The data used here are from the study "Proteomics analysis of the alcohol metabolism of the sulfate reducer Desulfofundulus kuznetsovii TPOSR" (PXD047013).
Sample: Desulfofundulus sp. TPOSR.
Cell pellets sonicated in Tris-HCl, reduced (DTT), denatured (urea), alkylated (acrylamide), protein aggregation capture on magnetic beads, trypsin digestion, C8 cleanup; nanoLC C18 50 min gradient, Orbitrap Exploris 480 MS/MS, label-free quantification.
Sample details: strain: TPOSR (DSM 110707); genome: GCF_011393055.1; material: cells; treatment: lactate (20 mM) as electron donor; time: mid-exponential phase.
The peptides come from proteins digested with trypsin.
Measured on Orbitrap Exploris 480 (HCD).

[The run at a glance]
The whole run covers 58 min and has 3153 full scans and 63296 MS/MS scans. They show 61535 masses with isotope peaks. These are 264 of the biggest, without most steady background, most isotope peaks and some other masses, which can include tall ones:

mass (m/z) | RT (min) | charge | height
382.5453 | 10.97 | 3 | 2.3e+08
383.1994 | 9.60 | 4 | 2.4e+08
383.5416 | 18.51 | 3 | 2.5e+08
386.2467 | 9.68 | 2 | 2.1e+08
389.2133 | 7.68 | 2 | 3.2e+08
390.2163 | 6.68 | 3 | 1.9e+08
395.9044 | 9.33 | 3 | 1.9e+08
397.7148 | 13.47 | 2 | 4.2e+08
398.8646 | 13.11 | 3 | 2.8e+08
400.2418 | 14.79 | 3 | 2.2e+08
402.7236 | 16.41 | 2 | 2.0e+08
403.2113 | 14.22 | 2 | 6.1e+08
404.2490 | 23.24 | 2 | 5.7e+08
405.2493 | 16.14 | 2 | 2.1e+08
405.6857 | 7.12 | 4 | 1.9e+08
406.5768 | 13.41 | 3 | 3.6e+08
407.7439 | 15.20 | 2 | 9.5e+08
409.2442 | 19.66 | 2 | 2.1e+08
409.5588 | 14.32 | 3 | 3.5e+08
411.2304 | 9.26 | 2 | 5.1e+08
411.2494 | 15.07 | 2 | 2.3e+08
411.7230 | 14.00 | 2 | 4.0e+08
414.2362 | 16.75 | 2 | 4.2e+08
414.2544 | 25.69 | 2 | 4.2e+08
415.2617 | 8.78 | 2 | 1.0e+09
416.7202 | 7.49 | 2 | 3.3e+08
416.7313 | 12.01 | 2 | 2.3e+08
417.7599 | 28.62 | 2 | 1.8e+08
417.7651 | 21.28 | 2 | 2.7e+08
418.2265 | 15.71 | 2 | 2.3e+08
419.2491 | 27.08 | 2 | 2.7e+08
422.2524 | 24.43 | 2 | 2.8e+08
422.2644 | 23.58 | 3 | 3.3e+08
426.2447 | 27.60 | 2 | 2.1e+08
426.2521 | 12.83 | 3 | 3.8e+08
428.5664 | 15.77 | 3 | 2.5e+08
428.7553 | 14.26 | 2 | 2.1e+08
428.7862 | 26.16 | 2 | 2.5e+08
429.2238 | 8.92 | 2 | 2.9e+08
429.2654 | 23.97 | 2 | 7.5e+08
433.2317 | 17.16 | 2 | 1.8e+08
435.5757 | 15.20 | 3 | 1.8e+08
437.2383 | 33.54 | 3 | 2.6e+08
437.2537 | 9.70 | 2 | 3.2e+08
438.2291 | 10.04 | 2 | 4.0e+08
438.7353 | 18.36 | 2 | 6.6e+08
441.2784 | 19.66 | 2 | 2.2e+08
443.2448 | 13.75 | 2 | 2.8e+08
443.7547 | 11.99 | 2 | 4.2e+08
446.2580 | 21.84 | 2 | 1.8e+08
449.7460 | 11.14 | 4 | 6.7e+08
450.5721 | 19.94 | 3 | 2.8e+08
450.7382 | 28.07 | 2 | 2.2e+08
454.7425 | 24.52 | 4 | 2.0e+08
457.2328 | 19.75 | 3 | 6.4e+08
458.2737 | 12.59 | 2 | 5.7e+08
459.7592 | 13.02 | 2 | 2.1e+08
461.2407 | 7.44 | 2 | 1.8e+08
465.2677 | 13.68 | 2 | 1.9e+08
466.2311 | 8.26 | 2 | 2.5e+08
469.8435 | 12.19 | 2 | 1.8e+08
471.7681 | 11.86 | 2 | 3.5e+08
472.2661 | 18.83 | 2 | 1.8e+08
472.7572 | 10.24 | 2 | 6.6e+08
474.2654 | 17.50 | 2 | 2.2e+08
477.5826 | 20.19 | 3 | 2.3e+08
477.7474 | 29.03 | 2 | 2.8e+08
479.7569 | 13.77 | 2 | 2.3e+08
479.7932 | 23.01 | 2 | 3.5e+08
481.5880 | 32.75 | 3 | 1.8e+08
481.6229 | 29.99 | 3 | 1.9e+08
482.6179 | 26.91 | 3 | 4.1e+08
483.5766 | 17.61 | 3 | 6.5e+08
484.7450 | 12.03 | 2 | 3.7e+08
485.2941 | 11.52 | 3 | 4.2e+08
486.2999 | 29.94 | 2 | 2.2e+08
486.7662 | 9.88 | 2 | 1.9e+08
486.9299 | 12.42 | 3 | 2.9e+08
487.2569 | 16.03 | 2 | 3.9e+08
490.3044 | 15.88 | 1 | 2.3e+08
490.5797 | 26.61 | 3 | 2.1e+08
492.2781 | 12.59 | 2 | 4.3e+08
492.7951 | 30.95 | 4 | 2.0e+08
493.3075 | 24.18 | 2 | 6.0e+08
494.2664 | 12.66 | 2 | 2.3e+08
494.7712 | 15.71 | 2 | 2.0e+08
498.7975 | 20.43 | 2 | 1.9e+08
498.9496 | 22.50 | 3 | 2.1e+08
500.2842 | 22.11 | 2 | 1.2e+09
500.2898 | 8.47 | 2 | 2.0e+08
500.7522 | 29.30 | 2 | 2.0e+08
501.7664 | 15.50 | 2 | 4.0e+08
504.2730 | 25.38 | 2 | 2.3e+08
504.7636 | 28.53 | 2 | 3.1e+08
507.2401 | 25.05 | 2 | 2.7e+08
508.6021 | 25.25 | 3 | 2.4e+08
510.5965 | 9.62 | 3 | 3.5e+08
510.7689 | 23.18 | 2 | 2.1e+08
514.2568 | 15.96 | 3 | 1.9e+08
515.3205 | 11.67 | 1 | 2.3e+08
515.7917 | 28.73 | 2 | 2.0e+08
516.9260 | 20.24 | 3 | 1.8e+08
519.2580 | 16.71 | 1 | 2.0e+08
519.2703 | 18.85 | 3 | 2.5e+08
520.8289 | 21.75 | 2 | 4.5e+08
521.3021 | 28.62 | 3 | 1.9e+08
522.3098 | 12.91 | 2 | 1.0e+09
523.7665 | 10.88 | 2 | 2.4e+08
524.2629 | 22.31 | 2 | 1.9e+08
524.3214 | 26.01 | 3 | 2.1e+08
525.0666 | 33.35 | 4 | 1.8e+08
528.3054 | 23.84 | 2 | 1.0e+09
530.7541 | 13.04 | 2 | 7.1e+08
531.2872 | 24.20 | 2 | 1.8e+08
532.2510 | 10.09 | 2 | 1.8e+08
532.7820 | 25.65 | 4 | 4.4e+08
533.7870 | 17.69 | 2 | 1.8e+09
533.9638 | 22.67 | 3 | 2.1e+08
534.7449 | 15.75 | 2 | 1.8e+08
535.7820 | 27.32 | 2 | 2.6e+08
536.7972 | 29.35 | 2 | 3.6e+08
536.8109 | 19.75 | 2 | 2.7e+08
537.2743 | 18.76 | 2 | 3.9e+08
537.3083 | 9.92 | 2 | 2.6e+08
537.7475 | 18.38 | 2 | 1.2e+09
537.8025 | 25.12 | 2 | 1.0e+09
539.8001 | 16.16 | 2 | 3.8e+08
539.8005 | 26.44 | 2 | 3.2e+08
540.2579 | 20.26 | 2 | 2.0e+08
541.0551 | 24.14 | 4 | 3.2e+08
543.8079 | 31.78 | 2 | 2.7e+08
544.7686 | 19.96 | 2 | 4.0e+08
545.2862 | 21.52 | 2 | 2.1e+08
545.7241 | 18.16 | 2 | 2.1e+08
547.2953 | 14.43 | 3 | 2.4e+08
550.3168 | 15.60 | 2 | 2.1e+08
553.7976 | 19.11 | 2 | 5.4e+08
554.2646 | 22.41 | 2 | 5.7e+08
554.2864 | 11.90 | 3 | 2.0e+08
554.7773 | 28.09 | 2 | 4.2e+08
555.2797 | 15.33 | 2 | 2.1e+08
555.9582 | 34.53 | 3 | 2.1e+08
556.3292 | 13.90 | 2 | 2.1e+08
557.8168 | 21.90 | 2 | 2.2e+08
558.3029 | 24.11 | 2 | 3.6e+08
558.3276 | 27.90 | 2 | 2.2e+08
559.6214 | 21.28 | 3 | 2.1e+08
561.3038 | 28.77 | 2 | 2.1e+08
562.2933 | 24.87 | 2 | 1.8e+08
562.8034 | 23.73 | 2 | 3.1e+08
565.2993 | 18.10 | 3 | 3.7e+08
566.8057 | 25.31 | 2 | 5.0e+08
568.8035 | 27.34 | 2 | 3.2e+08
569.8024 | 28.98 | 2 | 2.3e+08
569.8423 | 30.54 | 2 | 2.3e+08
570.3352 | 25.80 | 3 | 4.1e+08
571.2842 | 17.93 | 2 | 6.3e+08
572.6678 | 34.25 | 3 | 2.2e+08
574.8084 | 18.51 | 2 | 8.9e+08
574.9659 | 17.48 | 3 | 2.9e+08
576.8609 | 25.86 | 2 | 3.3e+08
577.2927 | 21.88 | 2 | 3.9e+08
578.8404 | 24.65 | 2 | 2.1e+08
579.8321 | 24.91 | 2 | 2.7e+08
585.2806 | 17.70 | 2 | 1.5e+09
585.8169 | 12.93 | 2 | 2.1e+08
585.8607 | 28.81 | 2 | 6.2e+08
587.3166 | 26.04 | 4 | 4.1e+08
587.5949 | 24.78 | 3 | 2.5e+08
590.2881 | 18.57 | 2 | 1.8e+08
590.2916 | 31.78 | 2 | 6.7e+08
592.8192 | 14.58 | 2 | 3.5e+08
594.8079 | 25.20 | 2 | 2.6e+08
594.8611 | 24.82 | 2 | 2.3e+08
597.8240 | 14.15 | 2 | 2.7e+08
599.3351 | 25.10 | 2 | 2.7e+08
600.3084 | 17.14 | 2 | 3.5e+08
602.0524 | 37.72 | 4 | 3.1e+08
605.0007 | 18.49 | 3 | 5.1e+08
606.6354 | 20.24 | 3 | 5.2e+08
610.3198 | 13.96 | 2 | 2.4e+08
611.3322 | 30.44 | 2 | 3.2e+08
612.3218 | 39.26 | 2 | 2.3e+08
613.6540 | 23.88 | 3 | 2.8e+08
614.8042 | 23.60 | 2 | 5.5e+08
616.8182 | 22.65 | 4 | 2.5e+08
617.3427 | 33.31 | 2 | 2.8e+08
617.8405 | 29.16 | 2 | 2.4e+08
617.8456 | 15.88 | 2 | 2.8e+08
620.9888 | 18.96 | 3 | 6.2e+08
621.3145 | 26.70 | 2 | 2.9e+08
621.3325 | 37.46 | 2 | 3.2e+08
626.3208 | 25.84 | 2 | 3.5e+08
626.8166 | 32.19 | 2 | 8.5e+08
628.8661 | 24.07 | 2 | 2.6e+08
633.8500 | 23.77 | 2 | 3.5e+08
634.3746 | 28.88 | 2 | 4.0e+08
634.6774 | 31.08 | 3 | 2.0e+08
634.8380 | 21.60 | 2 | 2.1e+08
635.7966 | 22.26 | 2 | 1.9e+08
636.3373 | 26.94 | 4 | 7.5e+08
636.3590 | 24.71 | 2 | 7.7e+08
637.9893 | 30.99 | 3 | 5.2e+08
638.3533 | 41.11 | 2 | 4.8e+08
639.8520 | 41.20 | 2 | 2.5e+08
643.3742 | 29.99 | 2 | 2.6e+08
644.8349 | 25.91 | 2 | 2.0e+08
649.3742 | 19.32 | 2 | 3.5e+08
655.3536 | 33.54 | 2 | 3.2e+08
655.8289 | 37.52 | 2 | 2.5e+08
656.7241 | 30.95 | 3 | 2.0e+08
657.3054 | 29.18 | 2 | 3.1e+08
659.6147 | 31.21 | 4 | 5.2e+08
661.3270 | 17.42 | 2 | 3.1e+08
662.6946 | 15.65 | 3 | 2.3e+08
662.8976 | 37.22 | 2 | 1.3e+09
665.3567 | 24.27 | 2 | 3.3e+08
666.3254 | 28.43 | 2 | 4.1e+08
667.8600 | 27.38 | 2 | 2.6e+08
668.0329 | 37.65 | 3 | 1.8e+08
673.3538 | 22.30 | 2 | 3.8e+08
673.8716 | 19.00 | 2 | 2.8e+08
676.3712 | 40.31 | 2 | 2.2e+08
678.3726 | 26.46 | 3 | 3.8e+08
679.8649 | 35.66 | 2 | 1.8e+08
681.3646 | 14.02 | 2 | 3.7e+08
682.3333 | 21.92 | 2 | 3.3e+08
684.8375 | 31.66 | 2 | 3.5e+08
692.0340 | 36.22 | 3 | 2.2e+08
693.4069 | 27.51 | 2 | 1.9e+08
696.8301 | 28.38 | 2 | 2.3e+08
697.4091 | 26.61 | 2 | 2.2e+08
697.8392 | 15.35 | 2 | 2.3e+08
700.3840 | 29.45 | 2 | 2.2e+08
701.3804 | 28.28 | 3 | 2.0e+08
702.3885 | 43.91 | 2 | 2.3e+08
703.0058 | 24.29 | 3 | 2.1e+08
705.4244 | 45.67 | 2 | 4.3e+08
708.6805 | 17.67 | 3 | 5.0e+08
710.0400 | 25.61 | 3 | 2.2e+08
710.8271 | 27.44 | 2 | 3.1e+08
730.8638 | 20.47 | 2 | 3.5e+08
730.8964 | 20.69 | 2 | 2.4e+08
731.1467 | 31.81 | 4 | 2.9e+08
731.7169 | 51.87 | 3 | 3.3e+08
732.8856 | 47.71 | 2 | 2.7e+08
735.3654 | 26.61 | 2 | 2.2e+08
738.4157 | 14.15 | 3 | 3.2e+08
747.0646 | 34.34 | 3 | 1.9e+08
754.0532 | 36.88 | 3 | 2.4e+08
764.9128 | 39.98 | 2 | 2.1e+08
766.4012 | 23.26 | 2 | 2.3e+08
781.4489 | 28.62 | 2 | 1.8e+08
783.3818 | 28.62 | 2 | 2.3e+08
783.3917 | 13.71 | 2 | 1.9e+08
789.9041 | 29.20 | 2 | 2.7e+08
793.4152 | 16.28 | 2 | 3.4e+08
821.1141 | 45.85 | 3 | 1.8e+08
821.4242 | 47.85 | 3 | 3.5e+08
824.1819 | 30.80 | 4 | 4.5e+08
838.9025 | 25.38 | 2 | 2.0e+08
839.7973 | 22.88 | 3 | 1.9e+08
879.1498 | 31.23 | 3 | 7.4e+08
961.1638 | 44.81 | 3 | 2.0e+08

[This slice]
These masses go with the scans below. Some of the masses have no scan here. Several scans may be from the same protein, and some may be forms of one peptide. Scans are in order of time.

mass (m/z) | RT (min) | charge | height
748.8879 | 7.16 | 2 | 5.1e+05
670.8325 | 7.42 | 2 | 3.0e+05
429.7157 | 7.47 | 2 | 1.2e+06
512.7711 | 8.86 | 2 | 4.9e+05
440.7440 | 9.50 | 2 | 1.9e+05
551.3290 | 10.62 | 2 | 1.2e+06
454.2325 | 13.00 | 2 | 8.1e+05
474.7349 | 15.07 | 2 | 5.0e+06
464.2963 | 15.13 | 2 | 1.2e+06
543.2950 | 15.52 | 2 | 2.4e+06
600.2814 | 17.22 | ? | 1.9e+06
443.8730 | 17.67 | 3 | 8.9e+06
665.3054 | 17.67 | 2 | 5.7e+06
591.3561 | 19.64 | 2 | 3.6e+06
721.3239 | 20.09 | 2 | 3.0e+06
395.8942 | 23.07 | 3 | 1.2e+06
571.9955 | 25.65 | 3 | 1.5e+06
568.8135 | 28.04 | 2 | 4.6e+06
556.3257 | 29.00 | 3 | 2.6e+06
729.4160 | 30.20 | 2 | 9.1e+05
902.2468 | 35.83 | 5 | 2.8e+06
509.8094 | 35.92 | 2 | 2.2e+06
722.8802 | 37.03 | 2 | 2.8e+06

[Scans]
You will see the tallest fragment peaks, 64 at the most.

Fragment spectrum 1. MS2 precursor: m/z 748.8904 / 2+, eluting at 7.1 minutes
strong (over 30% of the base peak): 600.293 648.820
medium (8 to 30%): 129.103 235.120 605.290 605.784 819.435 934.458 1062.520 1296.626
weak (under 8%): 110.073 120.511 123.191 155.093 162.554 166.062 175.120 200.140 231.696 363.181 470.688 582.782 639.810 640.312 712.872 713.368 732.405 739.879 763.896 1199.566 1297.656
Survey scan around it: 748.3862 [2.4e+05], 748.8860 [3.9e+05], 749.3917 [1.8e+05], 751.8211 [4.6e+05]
Interpreted peaks:
* 110.07 = imm H
* 175.12 = y1
* 200.14 = b2
* 235.12 = PH internal
* 363.18 = PHQ internal
* 600.29 = y11²⁺
* 639.81 = y12-H2O²⁺
* 640.31 = y12-NH3²⁺
* 648.82 = y12²⁺
* 712.87 = y13²⁺
* 713.37 = y13²⁺ isotope
* 732.41 = y7
* 739.88 = precursor-NH3²⁺
* 819.44 = y8
* 934.46 = y9
* 1062.52 = y10
* 1199.57 = y11
* 1296.63 = y12
Candidates, best first: {"AKPHQDSTSAQGIR via the M+1 peak": "near certain"}
Source protein: GTP diphosphokinase (SAMN02745219_03271, A0A1M6LXS8, Desulfofundulus thermosubterraneus)

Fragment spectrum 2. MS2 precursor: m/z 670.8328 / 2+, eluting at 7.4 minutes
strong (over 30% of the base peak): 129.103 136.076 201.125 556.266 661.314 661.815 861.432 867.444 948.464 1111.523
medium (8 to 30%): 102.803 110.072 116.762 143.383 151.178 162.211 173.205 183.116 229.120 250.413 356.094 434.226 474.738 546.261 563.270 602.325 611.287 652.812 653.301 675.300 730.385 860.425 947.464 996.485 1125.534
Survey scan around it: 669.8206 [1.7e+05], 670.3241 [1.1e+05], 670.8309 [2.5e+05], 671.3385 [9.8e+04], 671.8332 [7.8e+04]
Interpreted peaks:
* 110.07 = imm H
* 434.23 = y7²⁺
* 563.27 = y9²⁺
* 602.33 = y5
* 611.29 = b5
* 730.39 = y6
* 867.44 = y7
* 996.49 = y8
* 1125.53 = y9
Candidates, best first: {"SKEEHQAENLR": "very likely"}
Source protein: GTP diphosphokinase (SAMN02745219_03271, A0A1M6LXS8, Desulfofundulus thermosubterraneus)

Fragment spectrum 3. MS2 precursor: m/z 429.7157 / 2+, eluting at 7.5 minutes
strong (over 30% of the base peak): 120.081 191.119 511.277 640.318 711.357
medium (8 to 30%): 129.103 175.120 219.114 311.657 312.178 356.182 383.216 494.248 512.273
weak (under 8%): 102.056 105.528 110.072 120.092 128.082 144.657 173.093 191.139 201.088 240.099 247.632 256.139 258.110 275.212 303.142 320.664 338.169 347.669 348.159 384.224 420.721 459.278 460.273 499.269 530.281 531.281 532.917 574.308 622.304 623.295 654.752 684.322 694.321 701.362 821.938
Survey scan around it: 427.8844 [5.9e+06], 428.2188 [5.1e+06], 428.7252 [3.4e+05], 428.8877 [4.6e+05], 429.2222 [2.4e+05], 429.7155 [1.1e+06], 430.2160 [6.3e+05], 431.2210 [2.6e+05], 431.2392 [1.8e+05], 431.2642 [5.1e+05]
Interpreted peaks:
* 102.06 = imm E
* 110.07 = imm H
* 120.08 = imm F
* 173.09 = AE-CO internal
* 175.12 = y1
* 191.12 = a2
* 201.09 = AE internal
* 219.11 = b2
* 240.10 = EQ-H2O internal
* 247.63 = y4-NH3²⁺
* 256.14 = y4²⁺
* 258.11 = EQ internal
* 311.66 = y5-H2O²⁺
* 312.18 = y2
* 320.66 = y5²⁺
* 347.67 = y6-NH3²⁺
* 348.16 = b3
* 356.18 = y6²⁺
* 383.22 = y3
* 494.25 = y4-NH3
* 511.28 = y4
* 622.30 = y5-H2O
* 623.30 = y5-NH3
* 640.32 = y5
* 684.32 = b6
* 694.32 = y6-NH3
* 711.36 = y6
Candidates, best first: {"FAEQAHR": "near certain"}
Source protein: GTP diphosphokinase (SAMN02745219_03271, A0A1M6LXS8, Desulfofundulus thermosubterraneus)

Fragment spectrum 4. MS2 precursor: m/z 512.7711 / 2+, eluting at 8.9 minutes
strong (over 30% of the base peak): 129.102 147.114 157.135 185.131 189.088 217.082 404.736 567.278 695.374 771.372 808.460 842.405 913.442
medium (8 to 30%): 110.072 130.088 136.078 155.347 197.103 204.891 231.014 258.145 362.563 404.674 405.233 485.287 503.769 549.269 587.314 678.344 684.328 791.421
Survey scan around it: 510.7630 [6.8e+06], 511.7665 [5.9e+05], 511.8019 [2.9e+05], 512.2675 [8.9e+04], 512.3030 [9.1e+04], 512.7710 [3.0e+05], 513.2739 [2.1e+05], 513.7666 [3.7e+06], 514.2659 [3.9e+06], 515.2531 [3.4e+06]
Interpreted peaks:
* 129.10 = y1-H2O
* 130.09 = y1-NH3
* 136.08 = imm Y
* 147.11 = y1
* 189.09 = a2
* 217.08 = b2
* 258.15 = y2-NH3
* 404.74 = y6²⁺
* 503.77 = precursor-H2O²⁺
* 549.27 = y4-H2O
* 567.28 = y4
* 587.31 = b5
* 678.34 = y5-NH3
* 695.37 = y5
* 791.42 = y6-NH3
* 808.46 = y6
Candidates, best first: {"SEIKEYQK": "near certain"}
Source protein: Uncharacterized protein (SAMN02745219_03102, A0A1M6LBD4, Desulfofundulus thermosubterraneus)

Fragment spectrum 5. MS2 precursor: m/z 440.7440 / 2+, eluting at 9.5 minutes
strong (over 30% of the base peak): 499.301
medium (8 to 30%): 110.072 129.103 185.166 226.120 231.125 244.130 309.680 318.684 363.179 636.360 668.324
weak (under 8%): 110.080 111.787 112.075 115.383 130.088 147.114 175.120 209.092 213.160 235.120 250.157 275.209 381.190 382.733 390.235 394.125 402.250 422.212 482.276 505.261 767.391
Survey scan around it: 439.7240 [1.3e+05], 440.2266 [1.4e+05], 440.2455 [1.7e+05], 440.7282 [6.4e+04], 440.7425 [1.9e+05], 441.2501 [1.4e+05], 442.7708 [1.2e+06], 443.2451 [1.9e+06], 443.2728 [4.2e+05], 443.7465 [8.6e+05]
Interpreted peaks:
* 129.10 = y1-H2O
* 130.09 = y1-NH3
* 147.11 = y1
* 185.17 = a2
* 213.16 = b2
* 244.13 = y4-H2O²⁺
* 275.21 = y2
* 390.24 = y3
* 505.26 = y4
* 668.32 = y5
* 767.39 = y6
Candidates, best first: {"LVYDDKK": "near certain"}
Source protein: Glycyl radical protein (GFC01_15735, A0A6N7IUB7, Desulfofundulus thermobenzoicus)

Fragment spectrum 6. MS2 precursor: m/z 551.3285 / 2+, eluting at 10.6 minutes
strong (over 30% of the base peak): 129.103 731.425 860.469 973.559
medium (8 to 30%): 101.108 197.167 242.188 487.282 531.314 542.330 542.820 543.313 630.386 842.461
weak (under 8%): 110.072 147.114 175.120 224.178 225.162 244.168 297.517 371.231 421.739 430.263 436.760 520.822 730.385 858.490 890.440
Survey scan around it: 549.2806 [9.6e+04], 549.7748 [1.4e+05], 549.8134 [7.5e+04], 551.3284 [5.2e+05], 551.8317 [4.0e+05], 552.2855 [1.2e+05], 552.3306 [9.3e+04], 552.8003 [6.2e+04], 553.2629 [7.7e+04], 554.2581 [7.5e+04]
Interpreted peaks:
* 101.11 = a1
* 129.10 = y1-H2O
* 147.11 = y1
* 224.18 = b2-H2O
* 225.16 = b2-NH3
* 242.19 = b2
* 244.17 = y2
* 371.23 = b3
* 421.74 = y7-H2O²⁺
* 487.28 = y8²⁺
* 531.31 = y4
* 542.33 = precursor-H2O²⁺
* 542.82 = precursor-NH3²⁺
* 630.39 = y5
* 731.43 = y6
* 842.46 = y7-H2O
* 858.49 = b7
* 860.47 = y7
* 973.56 = y8
Candidates, best first: {"KLETVMRPK": "near certain"}
Source protein: Uncharacterized protein (SAMN02745219_03440, A0A1M6MHQ3, Desulfofundulus thermosubterraneus)

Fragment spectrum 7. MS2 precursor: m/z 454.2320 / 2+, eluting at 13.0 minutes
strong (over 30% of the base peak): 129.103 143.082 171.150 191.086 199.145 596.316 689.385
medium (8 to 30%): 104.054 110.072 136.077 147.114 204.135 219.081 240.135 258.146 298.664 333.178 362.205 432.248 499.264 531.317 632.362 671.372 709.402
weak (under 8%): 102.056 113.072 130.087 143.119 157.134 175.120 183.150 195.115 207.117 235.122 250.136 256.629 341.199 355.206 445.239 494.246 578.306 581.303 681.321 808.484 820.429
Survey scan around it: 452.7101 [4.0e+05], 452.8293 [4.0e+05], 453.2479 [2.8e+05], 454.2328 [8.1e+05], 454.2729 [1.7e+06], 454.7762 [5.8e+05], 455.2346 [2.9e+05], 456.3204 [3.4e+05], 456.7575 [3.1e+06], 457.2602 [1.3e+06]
Interpreted peaks:
* 102.06 = imm E
* 104.05 = imm M
* 129.10 = y1-H2O
* 130.09 = y1-NH3
* 147.11 = y1
* 171.15 = VV-CO internal
* 191.09 = a2
* 199.15 = VV internal
* 219.08 = b2
* 258.15 = y2-H2O
* 333.18 = y3
* 432.25 = y4
* 531.32 = y5
* 632.36 = y6
* 671.37 = y7-H2O
* 689.39 = y7
* 820.43 = y8
Candidates, best first: {"SMGTVVGEK": "near certain"}
Source protein: Acetyl-coenzyme A carboxylase carboxyl transferase subunit beta (accD, A0A1M6K740, Desulfofundulus thermosubterraneus)

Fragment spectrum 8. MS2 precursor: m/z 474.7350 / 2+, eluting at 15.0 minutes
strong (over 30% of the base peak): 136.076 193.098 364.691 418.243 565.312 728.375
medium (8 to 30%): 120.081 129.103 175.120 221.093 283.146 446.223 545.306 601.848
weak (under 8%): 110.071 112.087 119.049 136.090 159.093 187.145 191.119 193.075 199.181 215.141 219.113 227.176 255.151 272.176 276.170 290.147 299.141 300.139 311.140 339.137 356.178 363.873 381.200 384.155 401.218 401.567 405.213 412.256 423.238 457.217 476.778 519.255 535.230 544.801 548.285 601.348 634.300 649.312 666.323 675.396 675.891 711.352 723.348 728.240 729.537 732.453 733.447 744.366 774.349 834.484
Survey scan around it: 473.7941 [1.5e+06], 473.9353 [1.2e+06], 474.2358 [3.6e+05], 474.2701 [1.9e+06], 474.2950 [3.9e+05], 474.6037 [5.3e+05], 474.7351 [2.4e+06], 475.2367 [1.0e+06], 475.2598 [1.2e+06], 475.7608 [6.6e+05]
Interpreted peaks:
* 112.09 = imm R-NH3
* 120.08 = imm F
* 136.08 = imm Y
* 175.12 = y1
* 193.10 = a2
* 221.09 = b2
* 276.17 = FK internal
* 283.15 = YF-CO internal
* 290.15 = y2
* 311.14 = YF internal
* 356.18 = y5-NH3²⁺
* 364.69 = y5²⁺
* 384.16 = b3
* 401.22 = y3-NH3
* 418.24 = y3
* 446.22 = y6²⁺
* 548.29 = y4-NH3
* 565.31 = y4
* 711.35 = y5-NH3
* 728.38 = y5
* 774.35 = b6
Candidates, best first: {"GYYFKDR": "near certain"}
Source protein: Protein GrpE (grpE, A0A1M6AB82, Desulfofundulus thermosubterraneus)

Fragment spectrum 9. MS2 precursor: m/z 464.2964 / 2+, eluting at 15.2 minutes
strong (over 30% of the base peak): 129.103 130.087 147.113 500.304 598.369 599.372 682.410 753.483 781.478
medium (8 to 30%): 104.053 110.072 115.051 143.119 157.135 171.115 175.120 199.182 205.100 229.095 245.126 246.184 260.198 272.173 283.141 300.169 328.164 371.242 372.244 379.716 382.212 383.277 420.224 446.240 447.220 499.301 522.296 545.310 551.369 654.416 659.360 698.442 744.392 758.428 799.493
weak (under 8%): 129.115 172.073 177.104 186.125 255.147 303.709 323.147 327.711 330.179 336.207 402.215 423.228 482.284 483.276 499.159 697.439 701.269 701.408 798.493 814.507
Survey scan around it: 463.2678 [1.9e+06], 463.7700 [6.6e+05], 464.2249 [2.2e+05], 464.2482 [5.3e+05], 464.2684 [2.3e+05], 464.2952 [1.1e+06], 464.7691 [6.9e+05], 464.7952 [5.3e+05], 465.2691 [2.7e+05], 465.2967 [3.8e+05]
Interpreted peaks:
* 104.05 = imm M
* 129.10 = y1-H2O
* 129.12 = imm R
* 130.09 = y1-NH3
* 147.11 = y1
* 199.18 = a2
* 246.18 = y2
* 383.28 = b3
* 545.31 = y5
* 551.37 = b5
* 654.42 = a6
* 682.41 = b6
* 701.41 = y6
* 753.48 = a7
* 781.48 = b7
* 814.51 = y7
Candidates, best first: {"LLRPAMVK": "near certain"}
Source protein: Protein GrpE (grpE, A0A1M6AB82, Desulfofundulus thermosubterraneus)
Probable co-eluting peptide: GGNVVQVPR (2+), giving b2 115.05, y1 175.12, b3 229.10, y2 272.17, b4 328.16, y3 371.24, y4 499.30, y5 598.37, y6 697.44

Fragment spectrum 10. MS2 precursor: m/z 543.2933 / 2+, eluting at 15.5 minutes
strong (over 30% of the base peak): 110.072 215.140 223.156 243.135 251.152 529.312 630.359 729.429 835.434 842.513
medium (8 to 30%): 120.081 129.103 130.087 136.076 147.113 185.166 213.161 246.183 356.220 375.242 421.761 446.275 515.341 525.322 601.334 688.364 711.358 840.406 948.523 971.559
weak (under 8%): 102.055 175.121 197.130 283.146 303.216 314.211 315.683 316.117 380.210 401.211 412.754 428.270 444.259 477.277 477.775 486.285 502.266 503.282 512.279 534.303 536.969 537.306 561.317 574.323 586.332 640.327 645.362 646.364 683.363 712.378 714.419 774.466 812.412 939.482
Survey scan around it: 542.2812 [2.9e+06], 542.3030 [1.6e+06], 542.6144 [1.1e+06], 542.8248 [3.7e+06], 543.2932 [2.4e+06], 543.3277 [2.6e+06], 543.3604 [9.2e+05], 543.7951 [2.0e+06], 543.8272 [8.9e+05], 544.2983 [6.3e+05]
Interpreted peaks:
* 102.06 = imm E
* 110.07 = imm H
* 120.08 = imm F
* 129.10 = y1-H2O
* 130.09 = y1-NH3
* 147.11 = y1
* 223.16 = a2
* 246.18 = y2
* 251.15 = b2
* 283.15 = b5-H2O²⁺
* 380.21 = b3-H2O
* 503.28 = y5
* 574.32 = y6
* 640.33 = b6
* 683.36 = a7
* 688.36 = y7
* 711.36 = b7
* 812.41 = a8
* 835.43 = y8
* 840.41 = b8
* 939.48 = b9
* 948.52 = y9
Candidates, best first: {"HLFNAGAEVK": "near certain"}
Source protein: Bifunctional NAD(P)H-hydrate repair enzyme (nnrD, A0A1M6AN88, Desulfofundulus thermosubterraneus)
Probable co-eluting peptide: LEIVTPERK (2+), giving b2 243.14, y2 303.22, b3 356.22, y4 529.31, y5 630.36, y6 729.43, y7 842.51, y8 971.56

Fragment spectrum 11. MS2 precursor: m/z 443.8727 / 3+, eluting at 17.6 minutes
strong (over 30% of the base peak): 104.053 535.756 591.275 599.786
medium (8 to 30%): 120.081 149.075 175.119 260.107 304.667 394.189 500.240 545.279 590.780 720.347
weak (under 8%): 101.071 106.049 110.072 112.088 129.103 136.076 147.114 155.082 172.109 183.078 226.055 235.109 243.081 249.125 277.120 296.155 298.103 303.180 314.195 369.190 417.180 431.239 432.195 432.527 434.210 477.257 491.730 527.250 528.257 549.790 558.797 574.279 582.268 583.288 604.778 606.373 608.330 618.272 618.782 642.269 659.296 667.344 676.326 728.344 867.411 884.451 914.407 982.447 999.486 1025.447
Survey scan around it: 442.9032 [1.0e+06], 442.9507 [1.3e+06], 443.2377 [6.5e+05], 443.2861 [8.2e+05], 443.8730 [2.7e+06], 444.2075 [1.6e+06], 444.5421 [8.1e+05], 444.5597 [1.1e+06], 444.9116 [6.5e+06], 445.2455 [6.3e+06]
Interpreted peaks:
* 101.07 = imm Q
* 104.05 = imm M
* 112.09 = imm R-NH3
* 120.08 = imm F
* 136.08 = imm Y
* 175.12 = y1
* 243.08 = b2-NH3
* 249.13 = FE-CO internal
* 260.11 = b2
* 277.12 = FE internal
* 296.16 = y4-NH3²⁺
* 304.67 = y4²⁺
* 314.20 = y2-NH3
* 369.19 = y5²⁺
* 434.21 = y6-NH3²⁺
* 477.26 = y3-NH3
* 500.24 = y7²⁺
* 535.76 = y8²⁺
* 590.78 = y9-H2O²⁺
* 591.28 = y9-NH3²⁺
* 599.79 = y9²⁺
* 608.33 = y4
* 720.35 = y5-NH3
* 867.41 = y6-NH3
* 982.45 = y7-NH3
Candidates, best first: {"MQADFENYRR": "near certain"}
Source protein: Protein GrpE (grpE, A0A1M6AB82, Desulfofundulus thermosubterraneus)

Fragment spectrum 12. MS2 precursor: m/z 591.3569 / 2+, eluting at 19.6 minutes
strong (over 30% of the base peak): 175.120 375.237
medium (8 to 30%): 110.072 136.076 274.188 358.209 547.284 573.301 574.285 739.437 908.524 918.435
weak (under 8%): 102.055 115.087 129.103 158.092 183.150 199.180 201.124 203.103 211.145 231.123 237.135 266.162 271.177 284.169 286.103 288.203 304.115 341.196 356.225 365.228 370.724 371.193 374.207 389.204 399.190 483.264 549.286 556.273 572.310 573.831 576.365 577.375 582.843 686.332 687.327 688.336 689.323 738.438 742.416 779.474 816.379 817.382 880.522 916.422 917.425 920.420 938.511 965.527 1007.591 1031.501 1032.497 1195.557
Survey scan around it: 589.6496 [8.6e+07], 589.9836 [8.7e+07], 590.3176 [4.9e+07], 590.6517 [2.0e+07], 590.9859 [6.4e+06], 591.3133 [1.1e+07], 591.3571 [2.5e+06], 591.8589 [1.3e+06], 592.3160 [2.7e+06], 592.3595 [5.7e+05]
Interpreted peaks:
* 102.06 = imm E
* 158.09 = y1-NH3
* 175.12 = y1
* 199.18 = a2
* 274.19 = y2
* 582.84 = precursor-NH3²⁺
* 742.42 = y6
* 779.47 = b7
* 908.52 = b8
* 938.51 = y8-NH3
* 1007.59 = b9
Candidates, best first: {"LLGRPLEEVR": "very likely"}
Source protein: Bifunctional NAD(P)H-hydrate repair enzyme (nnrD, A0A1M6AN88, Desulfofundulus thermosubterraneus)

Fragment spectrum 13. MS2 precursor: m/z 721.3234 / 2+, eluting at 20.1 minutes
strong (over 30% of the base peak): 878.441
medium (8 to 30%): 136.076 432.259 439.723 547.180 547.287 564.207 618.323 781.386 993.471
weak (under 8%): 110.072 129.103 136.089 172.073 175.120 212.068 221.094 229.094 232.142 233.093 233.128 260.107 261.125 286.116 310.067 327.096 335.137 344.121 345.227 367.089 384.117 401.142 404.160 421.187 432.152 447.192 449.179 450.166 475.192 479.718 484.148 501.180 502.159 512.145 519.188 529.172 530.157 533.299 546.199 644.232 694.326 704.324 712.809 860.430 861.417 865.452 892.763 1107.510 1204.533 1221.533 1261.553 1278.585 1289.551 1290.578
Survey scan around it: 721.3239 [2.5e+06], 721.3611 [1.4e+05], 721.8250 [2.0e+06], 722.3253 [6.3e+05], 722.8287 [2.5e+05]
Interpreted peaks:
* 136.08 = imm Y
* 172.07 = GN internal
* 175.12 = y1
* 221.09 = b2
* 229.09 = NN internal
* 232.14 = y2
* 233.13 = PY-CO internal
* 261.13 = PY internal
* 286.12 = GNN internal
* 335.14 = b3
* 344.12 = NND internal
* 345.23 = y3
* 401.14 = GNND internal
* 421.19 = a4
* 432.15 = b4-NH3
* 432.26 = y4
* 439.72 = y8²⁺
* 447.19 = DPYA internal
* 449.18 = b4
* 546.20 = b5-H2O
* 547.18 = b5-NH3
* 547.29 = y5
* 564.21 = b5
* 618.32 = y6
* 644.23 = b6-NH3
* 712.81 = precursor-NH3²⁺
* 781.39 = y7
* 860.43 = y8-H2O
* 861.42 = y8-NH3
* 878.44 = y8
* 993.47 = y9
* 1107.51 = y10
* 1204.53 = y11-NH3
* 1261.55 = y12-NH3
* 1278.59 = y12
Candidates, best first: {"YGNNDPYADSIGR": "near certain"}
Source protein: Glycyl radical protein (GFC01_15735, A0A6N7IUB7, Desulfofundulus thermobenzoicus)

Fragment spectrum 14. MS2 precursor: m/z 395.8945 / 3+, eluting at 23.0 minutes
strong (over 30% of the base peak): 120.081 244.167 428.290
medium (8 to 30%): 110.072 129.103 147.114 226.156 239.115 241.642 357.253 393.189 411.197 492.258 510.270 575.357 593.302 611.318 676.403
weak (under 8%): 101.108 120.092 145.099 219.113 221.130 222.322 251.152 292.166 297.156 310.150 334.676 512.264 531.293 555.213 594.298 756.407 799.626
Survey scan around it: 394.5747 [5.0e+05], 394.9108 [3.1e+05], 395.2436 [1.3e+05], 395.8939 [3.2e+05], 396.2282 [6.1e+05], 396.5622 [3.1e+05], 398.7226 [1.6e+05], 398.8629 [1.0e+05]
Interpreted peaks:
* 101.11 = imm K
* 110.07 = imm H
* 120.08 = imm F
* 129.10 = y1-H2O
* 145.10 = a2
* 147.11 = y1
* 219.11 = FA internal
* 226.16 = y2-H2O
* 239.12 = TH internal
* 244.17 = y2
* 297.16 = b6-H2O²⁺
* 310.15 = b3
* 357.25 = y3
* 393.19 = b4-H2O
* 411.20 = b4
* 428.29 = y4
* 492.26 = b5-H2O
* 510.27 = b5
* 575.36 = y5
* 593.30 = b6-H2O
* 611.32 = b6
* 676.40 = y6
Candidates, best first: {"ATHTVTFALPK": "near certain"}
Source protein: Bifunctional NAD(P)H-hydrate repair enzyme (nnrD, A0A1M6AN88, Desulfofundulus thermosubterraneus)

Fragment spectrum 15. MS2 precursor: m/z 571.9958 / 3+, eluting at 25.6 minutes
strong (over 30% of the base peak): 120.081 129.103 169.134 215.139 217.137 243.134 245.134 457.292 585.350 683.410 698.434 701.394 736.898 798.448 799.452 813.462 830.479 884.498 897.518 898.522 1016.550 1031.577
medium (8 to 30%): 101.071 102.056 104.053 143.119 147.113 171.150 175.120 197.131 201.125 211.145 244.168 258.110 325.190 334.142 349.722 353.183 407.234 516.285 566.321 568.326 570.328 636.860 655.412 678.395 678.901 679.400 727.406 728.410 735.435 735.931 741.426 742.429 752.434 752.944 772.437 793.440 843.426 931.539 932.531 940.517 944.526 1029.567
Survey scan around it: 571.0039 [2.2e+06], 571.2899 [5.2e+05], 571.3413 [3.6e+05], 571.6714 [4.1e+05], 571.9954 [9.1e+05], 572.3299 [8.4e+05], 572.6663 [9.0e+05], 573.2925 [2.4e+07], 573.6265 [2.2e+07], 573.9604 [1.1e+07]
Interpreted peaks:
* 101.07 = imm Q
* 102.06 = imm E
* 120.08 = imm F
* 129.10 = y1-H2O
* 147.11 = y1
* 244.17 = y2
* 258.11 = EAG internal
* 334.14 = FAD internal
* 349.72 = y6²⁺
* 407.23 = y7²⁺
* 457.29 = y4
* 516.29 = y9²⁺
* 566.32 = precursor-NH3³⁺
* 568.33 = y5-NH3
* 570.33 = b6
* 585.35 = y5
* 636.86 = y12²⁺
* 655.41 = a7
* 683.41 = b7
* 698.43 = y6
* 727.41 = b14-NH3²⁺
* 736.90 = y14²⁺
* 793.44 = y15²⁺
* 813.46 = y7
* 830.48 = b8
* 884.50 = y8
* 1016.55 = b10
* 1031.58 = y9
Candidates, best first: {"KLAEAGIFADIQGRPK": "near certain"}
Source protein: GTP diphosphokinase (SAMN02745219_03271, A0A1M6LXS8, Desulfofundulus thermosubterraneus)

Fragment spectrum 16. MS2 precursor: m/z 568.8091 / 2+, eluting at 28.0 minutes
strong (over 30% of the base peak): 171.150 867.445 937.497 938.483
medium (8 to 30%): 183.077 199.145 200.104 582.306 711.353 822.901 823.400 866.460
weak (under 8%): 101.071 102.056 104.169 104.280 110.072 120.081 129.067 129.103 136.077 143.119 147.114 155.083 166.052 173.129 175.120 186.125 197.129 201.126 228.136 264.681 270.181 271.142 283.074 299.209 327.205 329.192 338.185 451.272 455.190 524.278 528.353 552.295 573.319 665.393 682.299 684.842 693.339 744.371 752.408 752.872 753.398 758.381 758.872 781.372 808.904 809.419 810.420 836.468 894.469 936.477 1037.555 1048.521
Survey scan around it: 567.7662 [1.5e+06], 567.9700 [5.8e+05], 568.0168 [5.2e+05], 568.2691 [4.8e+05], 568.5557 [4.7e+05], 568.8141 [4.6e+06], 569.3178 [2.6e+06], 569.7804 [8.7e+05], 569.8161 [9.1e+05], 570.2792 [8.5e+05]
Interpreted peaks:
* 101.07 = AG-CO internal
* 102.06 = imm E
* 129.07 = AG internal
* 136.08 = imm Y
* 171.15 = a2
* 175.12 = y1
* 199.15 = b2
* 228.14 = VAG internal
* 270.18 = b3
* 299.21 = a4
* 327.21 = b4
* 338.19 = y2
* 451.27 = y3
* 582.31 = y4
* 693.34 = y5-H2O
* 711.35 = y5
* 810.42 = y6
* 867.45 = y7
* 938.48 = y8
* 1037.56 = y9
Candidates, best first: {"VVAGVEMIYR": "very likely"}
Source protein: Protein GrpE (grpE, A0A1M6AB82, Desulfofundulus thermosubterraneus)

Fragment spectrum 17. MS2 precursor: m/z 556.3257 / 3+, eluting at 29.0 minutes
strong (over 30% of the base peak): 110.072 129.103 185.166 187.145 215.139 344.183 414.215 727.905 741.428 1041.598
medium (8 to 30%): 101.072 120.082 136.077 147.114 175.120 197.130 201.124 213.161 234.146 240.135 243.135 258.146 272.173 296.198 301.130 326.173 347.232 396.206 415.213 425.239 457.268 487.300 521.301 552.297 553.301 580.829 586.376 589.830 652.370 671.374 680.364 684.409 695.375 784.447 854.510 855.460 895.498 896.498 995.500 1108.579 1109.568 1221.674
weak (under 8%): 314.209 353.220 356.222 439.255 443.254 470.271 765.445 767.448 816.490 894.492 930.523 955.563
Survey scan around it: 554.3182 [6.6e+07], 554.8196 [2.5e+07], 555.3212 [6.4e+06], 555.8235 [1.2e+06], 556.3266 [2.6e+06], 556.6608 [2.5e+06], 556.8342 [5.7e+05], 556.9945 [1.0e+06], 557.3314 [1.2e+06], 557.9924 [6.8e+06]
Interpreted peaks:
* 101.07 = imm Q
* 110.07 = imm H
* 129.10 = y1-H2O
* 136.08 = imm Y
* 147.11 = y1
* 185.17 = a2
* 213.16 = b2
* 234.15 = y2
* 296.20 = LLS-H2O internal
* 314.21 = LLS internal
* 347.23 = y3
* 414.22 = LYH internal
* 521.30 = y10²⁺
* 580.83 = y11-H2O²⁺
* 589.83 = y11²⁺
* 671.37 = y12²⁺
* 727.91 = y13²⁺
* 784.45 = y14²⁺
* 816.49 = y8
* 1041.60 = y10
Candidates, best first: {"VILYHPQADVALLSK": "near certain"}
Source protein: GTP diphosphokinase (SAMN02745219_03271, A0A1M6LXS8, Desulfofundulus thermosubterraneus)
Probable co-eluting peptide: GVTIGGELIPR (2+), giving y1 175.12, b3 258.15, y2 272.17, y6 684.41, y7 741.43, y8 854.51, y9 955.56

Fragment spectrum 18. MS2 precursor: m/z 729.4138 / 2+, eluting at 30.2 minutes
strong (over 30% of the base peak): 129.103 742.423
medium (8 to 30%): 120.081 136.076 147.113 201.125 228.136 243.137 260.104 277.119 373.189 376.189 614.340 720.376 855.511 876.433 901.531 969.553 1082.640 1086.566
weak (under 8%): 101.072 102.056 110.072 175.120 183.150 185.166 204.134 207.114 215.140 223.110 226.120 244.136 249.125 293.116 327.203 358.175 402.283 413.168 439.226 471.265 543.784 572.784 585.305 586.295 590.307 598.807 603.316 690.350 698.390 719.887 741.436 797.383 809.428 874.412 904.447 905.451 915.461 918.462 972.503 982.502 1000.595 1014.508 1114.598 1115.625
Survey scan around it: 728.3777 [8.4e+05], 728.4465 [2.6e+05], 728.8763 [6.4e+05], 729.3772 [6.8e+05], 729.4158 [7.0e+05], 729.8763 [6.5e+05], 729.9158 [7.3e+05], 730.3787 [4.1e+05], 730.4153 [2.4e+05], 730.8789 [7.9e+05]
Interpreted peaks:
* 102.06 = a1
* 120.08 = imm F
* 129.10 = y1-H2O
* 147.11 = y1
* 226.12 = PGA internal
* 228.14 = LN internal
* 249.13 = a2
* 277.12 = b2
* 327.20 = VLN internal
* 358.18 = b3-H2O
* 376.19 = b3
* 402.28 = y3
* 471.27 = b4-H2O
* 585.31 = b5-H2O
* 586.30 = b5-NH3
* 603.32 = b5
* 698.39 = b6-H2O
* 742.42 = y7
* 855.51 = y8
* 969.55 = y9
* 1082.64 = y10
Candidates, best first: {"EFVLNIPGADRVK": "near certain"}
Source protein: Flavin reductase family protein (GFC01_08730, A0A6N7IS62, Desulfofundulus thermobenzoicus)

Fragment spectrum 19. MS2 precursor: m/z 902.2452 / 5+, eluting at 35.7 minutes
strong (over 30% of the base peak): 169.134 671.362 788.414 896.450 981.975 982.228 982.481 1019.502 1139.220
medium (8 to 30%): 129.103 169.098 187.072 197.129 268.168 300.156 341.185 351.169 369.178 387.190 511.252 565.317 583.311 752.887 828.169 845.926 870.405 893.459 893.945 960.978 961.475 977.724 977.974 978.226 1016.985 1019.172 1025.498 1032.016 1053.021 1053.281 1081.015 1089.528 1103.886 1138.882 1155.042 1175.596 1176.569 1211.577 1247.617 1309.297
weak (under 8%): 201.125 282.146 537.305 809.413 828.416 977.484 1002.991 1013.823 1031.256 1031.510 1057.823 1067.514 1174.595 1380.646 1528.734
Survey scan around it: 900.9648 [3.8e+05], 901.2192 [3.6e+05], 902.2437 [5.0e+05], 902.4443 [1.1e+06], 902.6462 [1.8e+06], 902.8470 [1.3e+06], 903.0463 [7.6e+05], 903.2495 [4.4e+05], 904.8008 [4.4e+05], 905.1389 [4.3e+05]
Interpreted peaks:
* 187.07 = b2
* 268.17 = VPA internal
* 282.15 = b3-H2O
* 300.16 = b3
* 369.18 = b4-H2O
* 387.19 = b4
* 511.25 = PAVNE internal
* 565.32 = y9²⁺
* 583.31 = b6
* 671.36 = y11²⁺
* 752.89 = y12²⁺
* 788.41 = y13²⁺
* 845.93 = y14²⁺
* 896.45 = y15²⁺
* 960.98 = y16²⁺
* 961.48 = y16²⁺ isotope
* 1016.99 = y17-NH3²⁺
* 1019.17 = y26³⁺
* 1019.50 = y26³⁺ isotope
* 1025.50 = y17²⁺
* 1081.02 = y18-NH3²⁺
* 1089.53 = y18²⁺
* 1138.88 = y29³⁺
* 1139.22 = y29³⁺ isotope
* 1155.04 = y19²⁺
* 1211.58 = y20²⁺
Candidates, best first: {"EGLSPVPAVNEPFDPAKHEAIMQEETDAYPDNTVIEELRR": "very likely"}
Source protein: Protein GrpE (grpE, A0A1M6AB82, Desulfofundulus thermosubterraneus)

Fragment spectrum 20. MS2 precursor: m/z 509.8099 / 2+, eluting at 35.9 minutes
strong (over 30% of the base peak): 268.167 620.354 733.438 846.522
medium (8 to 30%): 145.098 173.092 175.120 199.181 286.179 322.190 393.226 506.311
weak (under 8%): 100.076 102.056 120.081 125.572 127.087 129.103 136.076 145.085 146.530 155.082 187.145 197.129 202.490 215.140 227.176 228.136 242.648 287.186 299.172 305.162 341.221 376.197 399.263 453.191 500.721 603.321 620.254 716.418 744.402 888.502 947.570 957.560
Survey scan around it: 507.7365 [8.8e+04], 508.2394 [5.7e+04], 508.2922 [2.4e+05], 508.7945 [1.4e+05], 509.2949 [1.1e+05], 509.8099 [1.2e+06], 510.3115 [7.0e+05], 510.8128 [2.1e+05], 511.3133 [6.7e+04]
Interpreted peaks:
* 120.08 = imm F
* 145.10 = a2
* 155.08 = b2-H2O
* 173.09 = b2
* 175.12 = y1
* 187.15 = TL-CO internal
* 197.13 = TL-H2O internal
* 199.18 = LL-CO internal
* 215.14 = TL internal
* 227.18 = LL internal
* 228.14 = LN internal
* 268.17 = b3-H2O
* 286.18 = b3
* 299.17 = NIA internal
* 305.16 = y2-NH3
* 322.19 = y2
* 341.22 = LLN internal
* 376.20 = y3-NH3
* 393.23 = y3
* 399.26 = b4
* 506.31 = y4
* 603.32 = y5-NH3
* 620.35 = y5
* 716.42 = y6-NH3
* 733.44 = y6
* 846.52 = y7
* 947.57 = y8
Candidates, best first: {"ATLLNIAFR": "near certain"}
Source protein: Uncharacterized protein (SAMN02745219_01645, A0A1M6G6D5, Desulfofundulus thermosubterraneus)

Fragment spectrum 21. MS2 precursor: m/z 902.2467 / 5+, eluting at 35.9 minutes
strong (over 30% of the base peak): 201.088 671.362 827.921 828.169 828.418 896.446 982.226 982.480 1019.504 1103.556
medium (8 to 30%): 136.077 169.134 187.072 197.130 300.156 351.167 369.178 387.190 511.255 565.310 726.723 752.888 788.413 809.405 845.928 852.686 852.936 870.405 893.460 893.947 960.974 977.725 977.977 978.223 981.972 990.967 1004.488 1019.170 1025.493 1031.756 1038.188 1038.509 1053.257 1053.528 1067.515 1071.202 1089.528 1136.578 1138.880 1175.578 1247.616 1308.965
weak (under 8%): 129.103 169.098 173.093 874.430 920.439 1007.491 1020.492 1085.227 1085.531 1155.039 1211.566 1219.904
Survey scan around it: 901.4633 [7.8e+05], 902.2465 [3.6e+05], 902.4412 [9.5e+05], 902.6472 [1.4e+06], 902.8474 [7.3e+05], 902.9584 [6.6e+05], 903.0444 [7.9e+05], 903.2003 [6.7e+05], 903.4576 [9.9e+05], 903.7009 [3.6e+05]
Same precursor as scan 19 and at about the same time. Recurring here: that scan's y15²⁺, y16²⁺, y17²⁺, y18²⁺, y19²⁺, y20²⁺, y26³⁺ and y29³⁺.
Interpreted peaks:
* 136.08 = imm Y
* 187.07 = b2
* 300.16 = b3
* 369.18 = b4-H2O
* 387.19 = b4
* 511.26 = PAVNE internal
* 565.31 = y9²⁺
* 671.36 = y11²⁺
* 752.89 = y12²⁺
* 788.41 = y13²⁺
* 845.93 = y14²⁺
* 896.45 = y15²⁺
* 920.44 = y23³⁺
* 960.97 = y16²⁺
* 1019.17 = y26³⁺
* 1019.50 = y26³⁺ isotope
* 1025.49 = y17²⁺
* 1089.53 = y18²⁺
* 1138.88 = y29³⁺
* 1155.04 = y19²⁺
* 1211.57 = y20²⁺
* 1219.90 = y31³⁺
* 1308.97 = y34³⁺
Candidates, best first: {"EGLSPVPAVNEPFDPAKHEAIMQEETDAYPDNTVIEELRR": "very likely"}
Source protein: Protein GrpE (grpE, A0A1M6AB82, Desulfofundulus thermosubterraneus)

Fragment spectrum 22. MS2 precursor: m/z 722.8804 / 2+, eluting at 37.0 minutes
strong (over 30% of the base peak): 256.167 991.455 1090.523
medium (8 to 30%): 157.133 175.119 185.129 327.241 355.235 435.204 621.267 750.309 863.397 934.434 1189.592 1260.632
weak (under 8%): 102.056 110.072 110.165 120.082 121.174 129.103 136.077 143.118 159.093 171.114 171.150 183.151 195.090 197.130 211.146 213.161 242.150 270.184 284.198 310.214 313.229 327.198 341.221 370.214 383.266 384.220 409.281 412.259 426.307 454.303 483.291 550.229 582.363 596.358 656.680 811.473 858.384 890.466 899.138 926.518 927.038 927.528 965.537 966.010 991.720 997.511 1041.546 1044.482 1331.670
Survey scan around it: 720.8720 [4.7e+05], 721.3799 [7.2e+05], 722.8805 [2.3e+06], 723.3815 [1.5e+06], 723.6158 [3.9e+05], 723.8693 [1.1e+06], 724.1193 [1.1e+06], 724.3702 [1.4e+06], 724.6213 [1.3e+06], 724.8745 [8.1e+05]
Interpreted peaks:
* 102.06 = imm E
* 143.12 = AV-CO internal
* 157.13 = a2
* 171.11 = AV internal
* 175.12 = y1
* 185.13 = b2
* 242.15 = AAV internal
* 256.17 = b3
* 270.18 = AVV internal
* 327.24 = a4
* 341.22 = AAVV internal
* 355.24 = b4
* 426.31 = a5
* 435.20 = y3
* 454.30 = b5
* 550.23 = y4
* 582.36 = b7
* 621.27 = y5
* 750.31 = y6
* 863.40 = y7
* 934.43 = y8
* 991.46 = y9
* 1090.52 = y10
* 1189.59 = y11
* 1260.63 = y12
* 1331.67 = y13
Candidates, best first: {"LAAVVGALEADMER": "near certain"}
Source protein: Uncharacterized protein (SAMN02745219_03440, A0A1M6MHQ3, Desulfofundulus thermosubterraneus)

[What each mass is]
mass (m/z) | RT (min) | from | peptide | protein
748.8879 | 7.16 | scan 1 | AKPHQDSTSAQGIR via the M+1 peak | GTP diphosphokinase (A0A1M6LXS8)
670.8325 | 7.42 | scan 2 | SKEEHQAENLR | GTP diphosphokinase (A0A1M6LXS8)
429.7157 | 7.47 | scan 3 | FAEQAHR | GTP diphosphokinase (A0A1M6LXS8)
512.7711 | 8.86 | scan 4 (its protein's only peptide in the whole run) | SEIKEYQK | Uncharacterized protein (A0A1M6LBD4) (rests on one peptide)
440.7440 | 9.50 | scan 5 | LVYDDKK | Glycyl radical protein (A0A6N7IUB7)
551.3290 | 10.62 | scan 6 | KLETVMRPK | Uncharacterized protein (A0A1M6MHQ3)
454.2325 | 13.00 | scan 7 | SMGTVVGEK | accD
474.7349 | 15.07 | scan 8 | GYYFKDR | grpE
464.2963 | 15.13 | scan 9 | LLRPAMVK | grpE
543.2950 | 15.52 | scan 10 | HLFNAGAEVK | nnrD
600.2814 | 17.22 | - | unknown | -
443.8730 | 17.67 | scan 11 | MQADFENYRR | grpE
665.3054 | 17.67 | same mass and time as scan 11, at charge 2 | MQADFENYRR | grpE
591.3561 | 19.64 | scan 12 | LLGRPLEEVR | nnrD
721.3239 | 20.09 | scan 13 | YGNNDPYADSIGR | Glycyl radical protein (A0A6N7IUB7)
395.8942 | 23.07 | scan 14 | ATHTVTFALPK | nnrD
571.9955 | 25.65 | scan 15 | KLAEAGIFADIQGRPK | GTP diphosphokinase (A0A1M6LXS8)
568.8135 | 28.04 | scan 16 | VVAGVEMIYR | grpE
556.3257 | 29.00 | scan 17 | VILYHPQADVALLSK | GTP diphosphokinase (A0A1M6LXS8)
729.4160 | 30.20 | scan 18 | EFVLNIPGADRVK | Flavin reductase family protein (A0A6N7IS62)
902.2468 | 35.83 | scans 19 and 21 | EGLSPVPAVNEPFDPAKHEAIMQEETDAYPDNTVIEELRR | grpE
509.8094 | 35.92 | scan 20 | ATLLNIAFR | Uncharacterized protein (A0A1M6G6D5)
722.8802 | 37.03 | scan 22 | LAAVVGALEADMER | Uncharacterized protein (A0A1M6MHQ3)

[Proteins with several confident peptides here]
- Scans 1, 2, 3, 15 and 17: 5 peptides of GTP diphosphokinase (SAMN02745219_03271, A0A1M6LXS8, Desulfofundulus thermosubterraneus). These scans cover residues 22-36, 40-46, 121-131, 234-249 and 572-585 of its 728 residues.
- Scans 5 and 13: 2 peptides of Glycyl radical protein (GFC01_15735, A0A6N7IUB7, Desulfofundulus thermobenzoicus). These scans cover residues 606-612 and 642-654 of its 829 residues.
- Scans 6 and 22: 2 peptides of Uncharacterized protein (SAMN02745219_03440, A0A1M6MHQ3, Desulfofundulus thermosubterraneus). These scans cover residues 108-121 and 231-239 of its 280 residues.
- Scans 8, 9, 11, 16, 19 and 21: 5 peptides of Protein GrpE (grpE, A0A1M6AB82, Desulfofundulus thermosubterraneus). These scans cover residues 85-94, 136-145 and 154-208 of its 244 residues.
- Scans 10, 12 and 14: 3 peptides of Bifunctional NAD(P)H-hydrate repair enzyme (nnrD, A0A1M6AN88, Desulfofundulus thermosubterraneus). These scans cover residues 70-79, 183-193 and 395-404 of its 519 residues.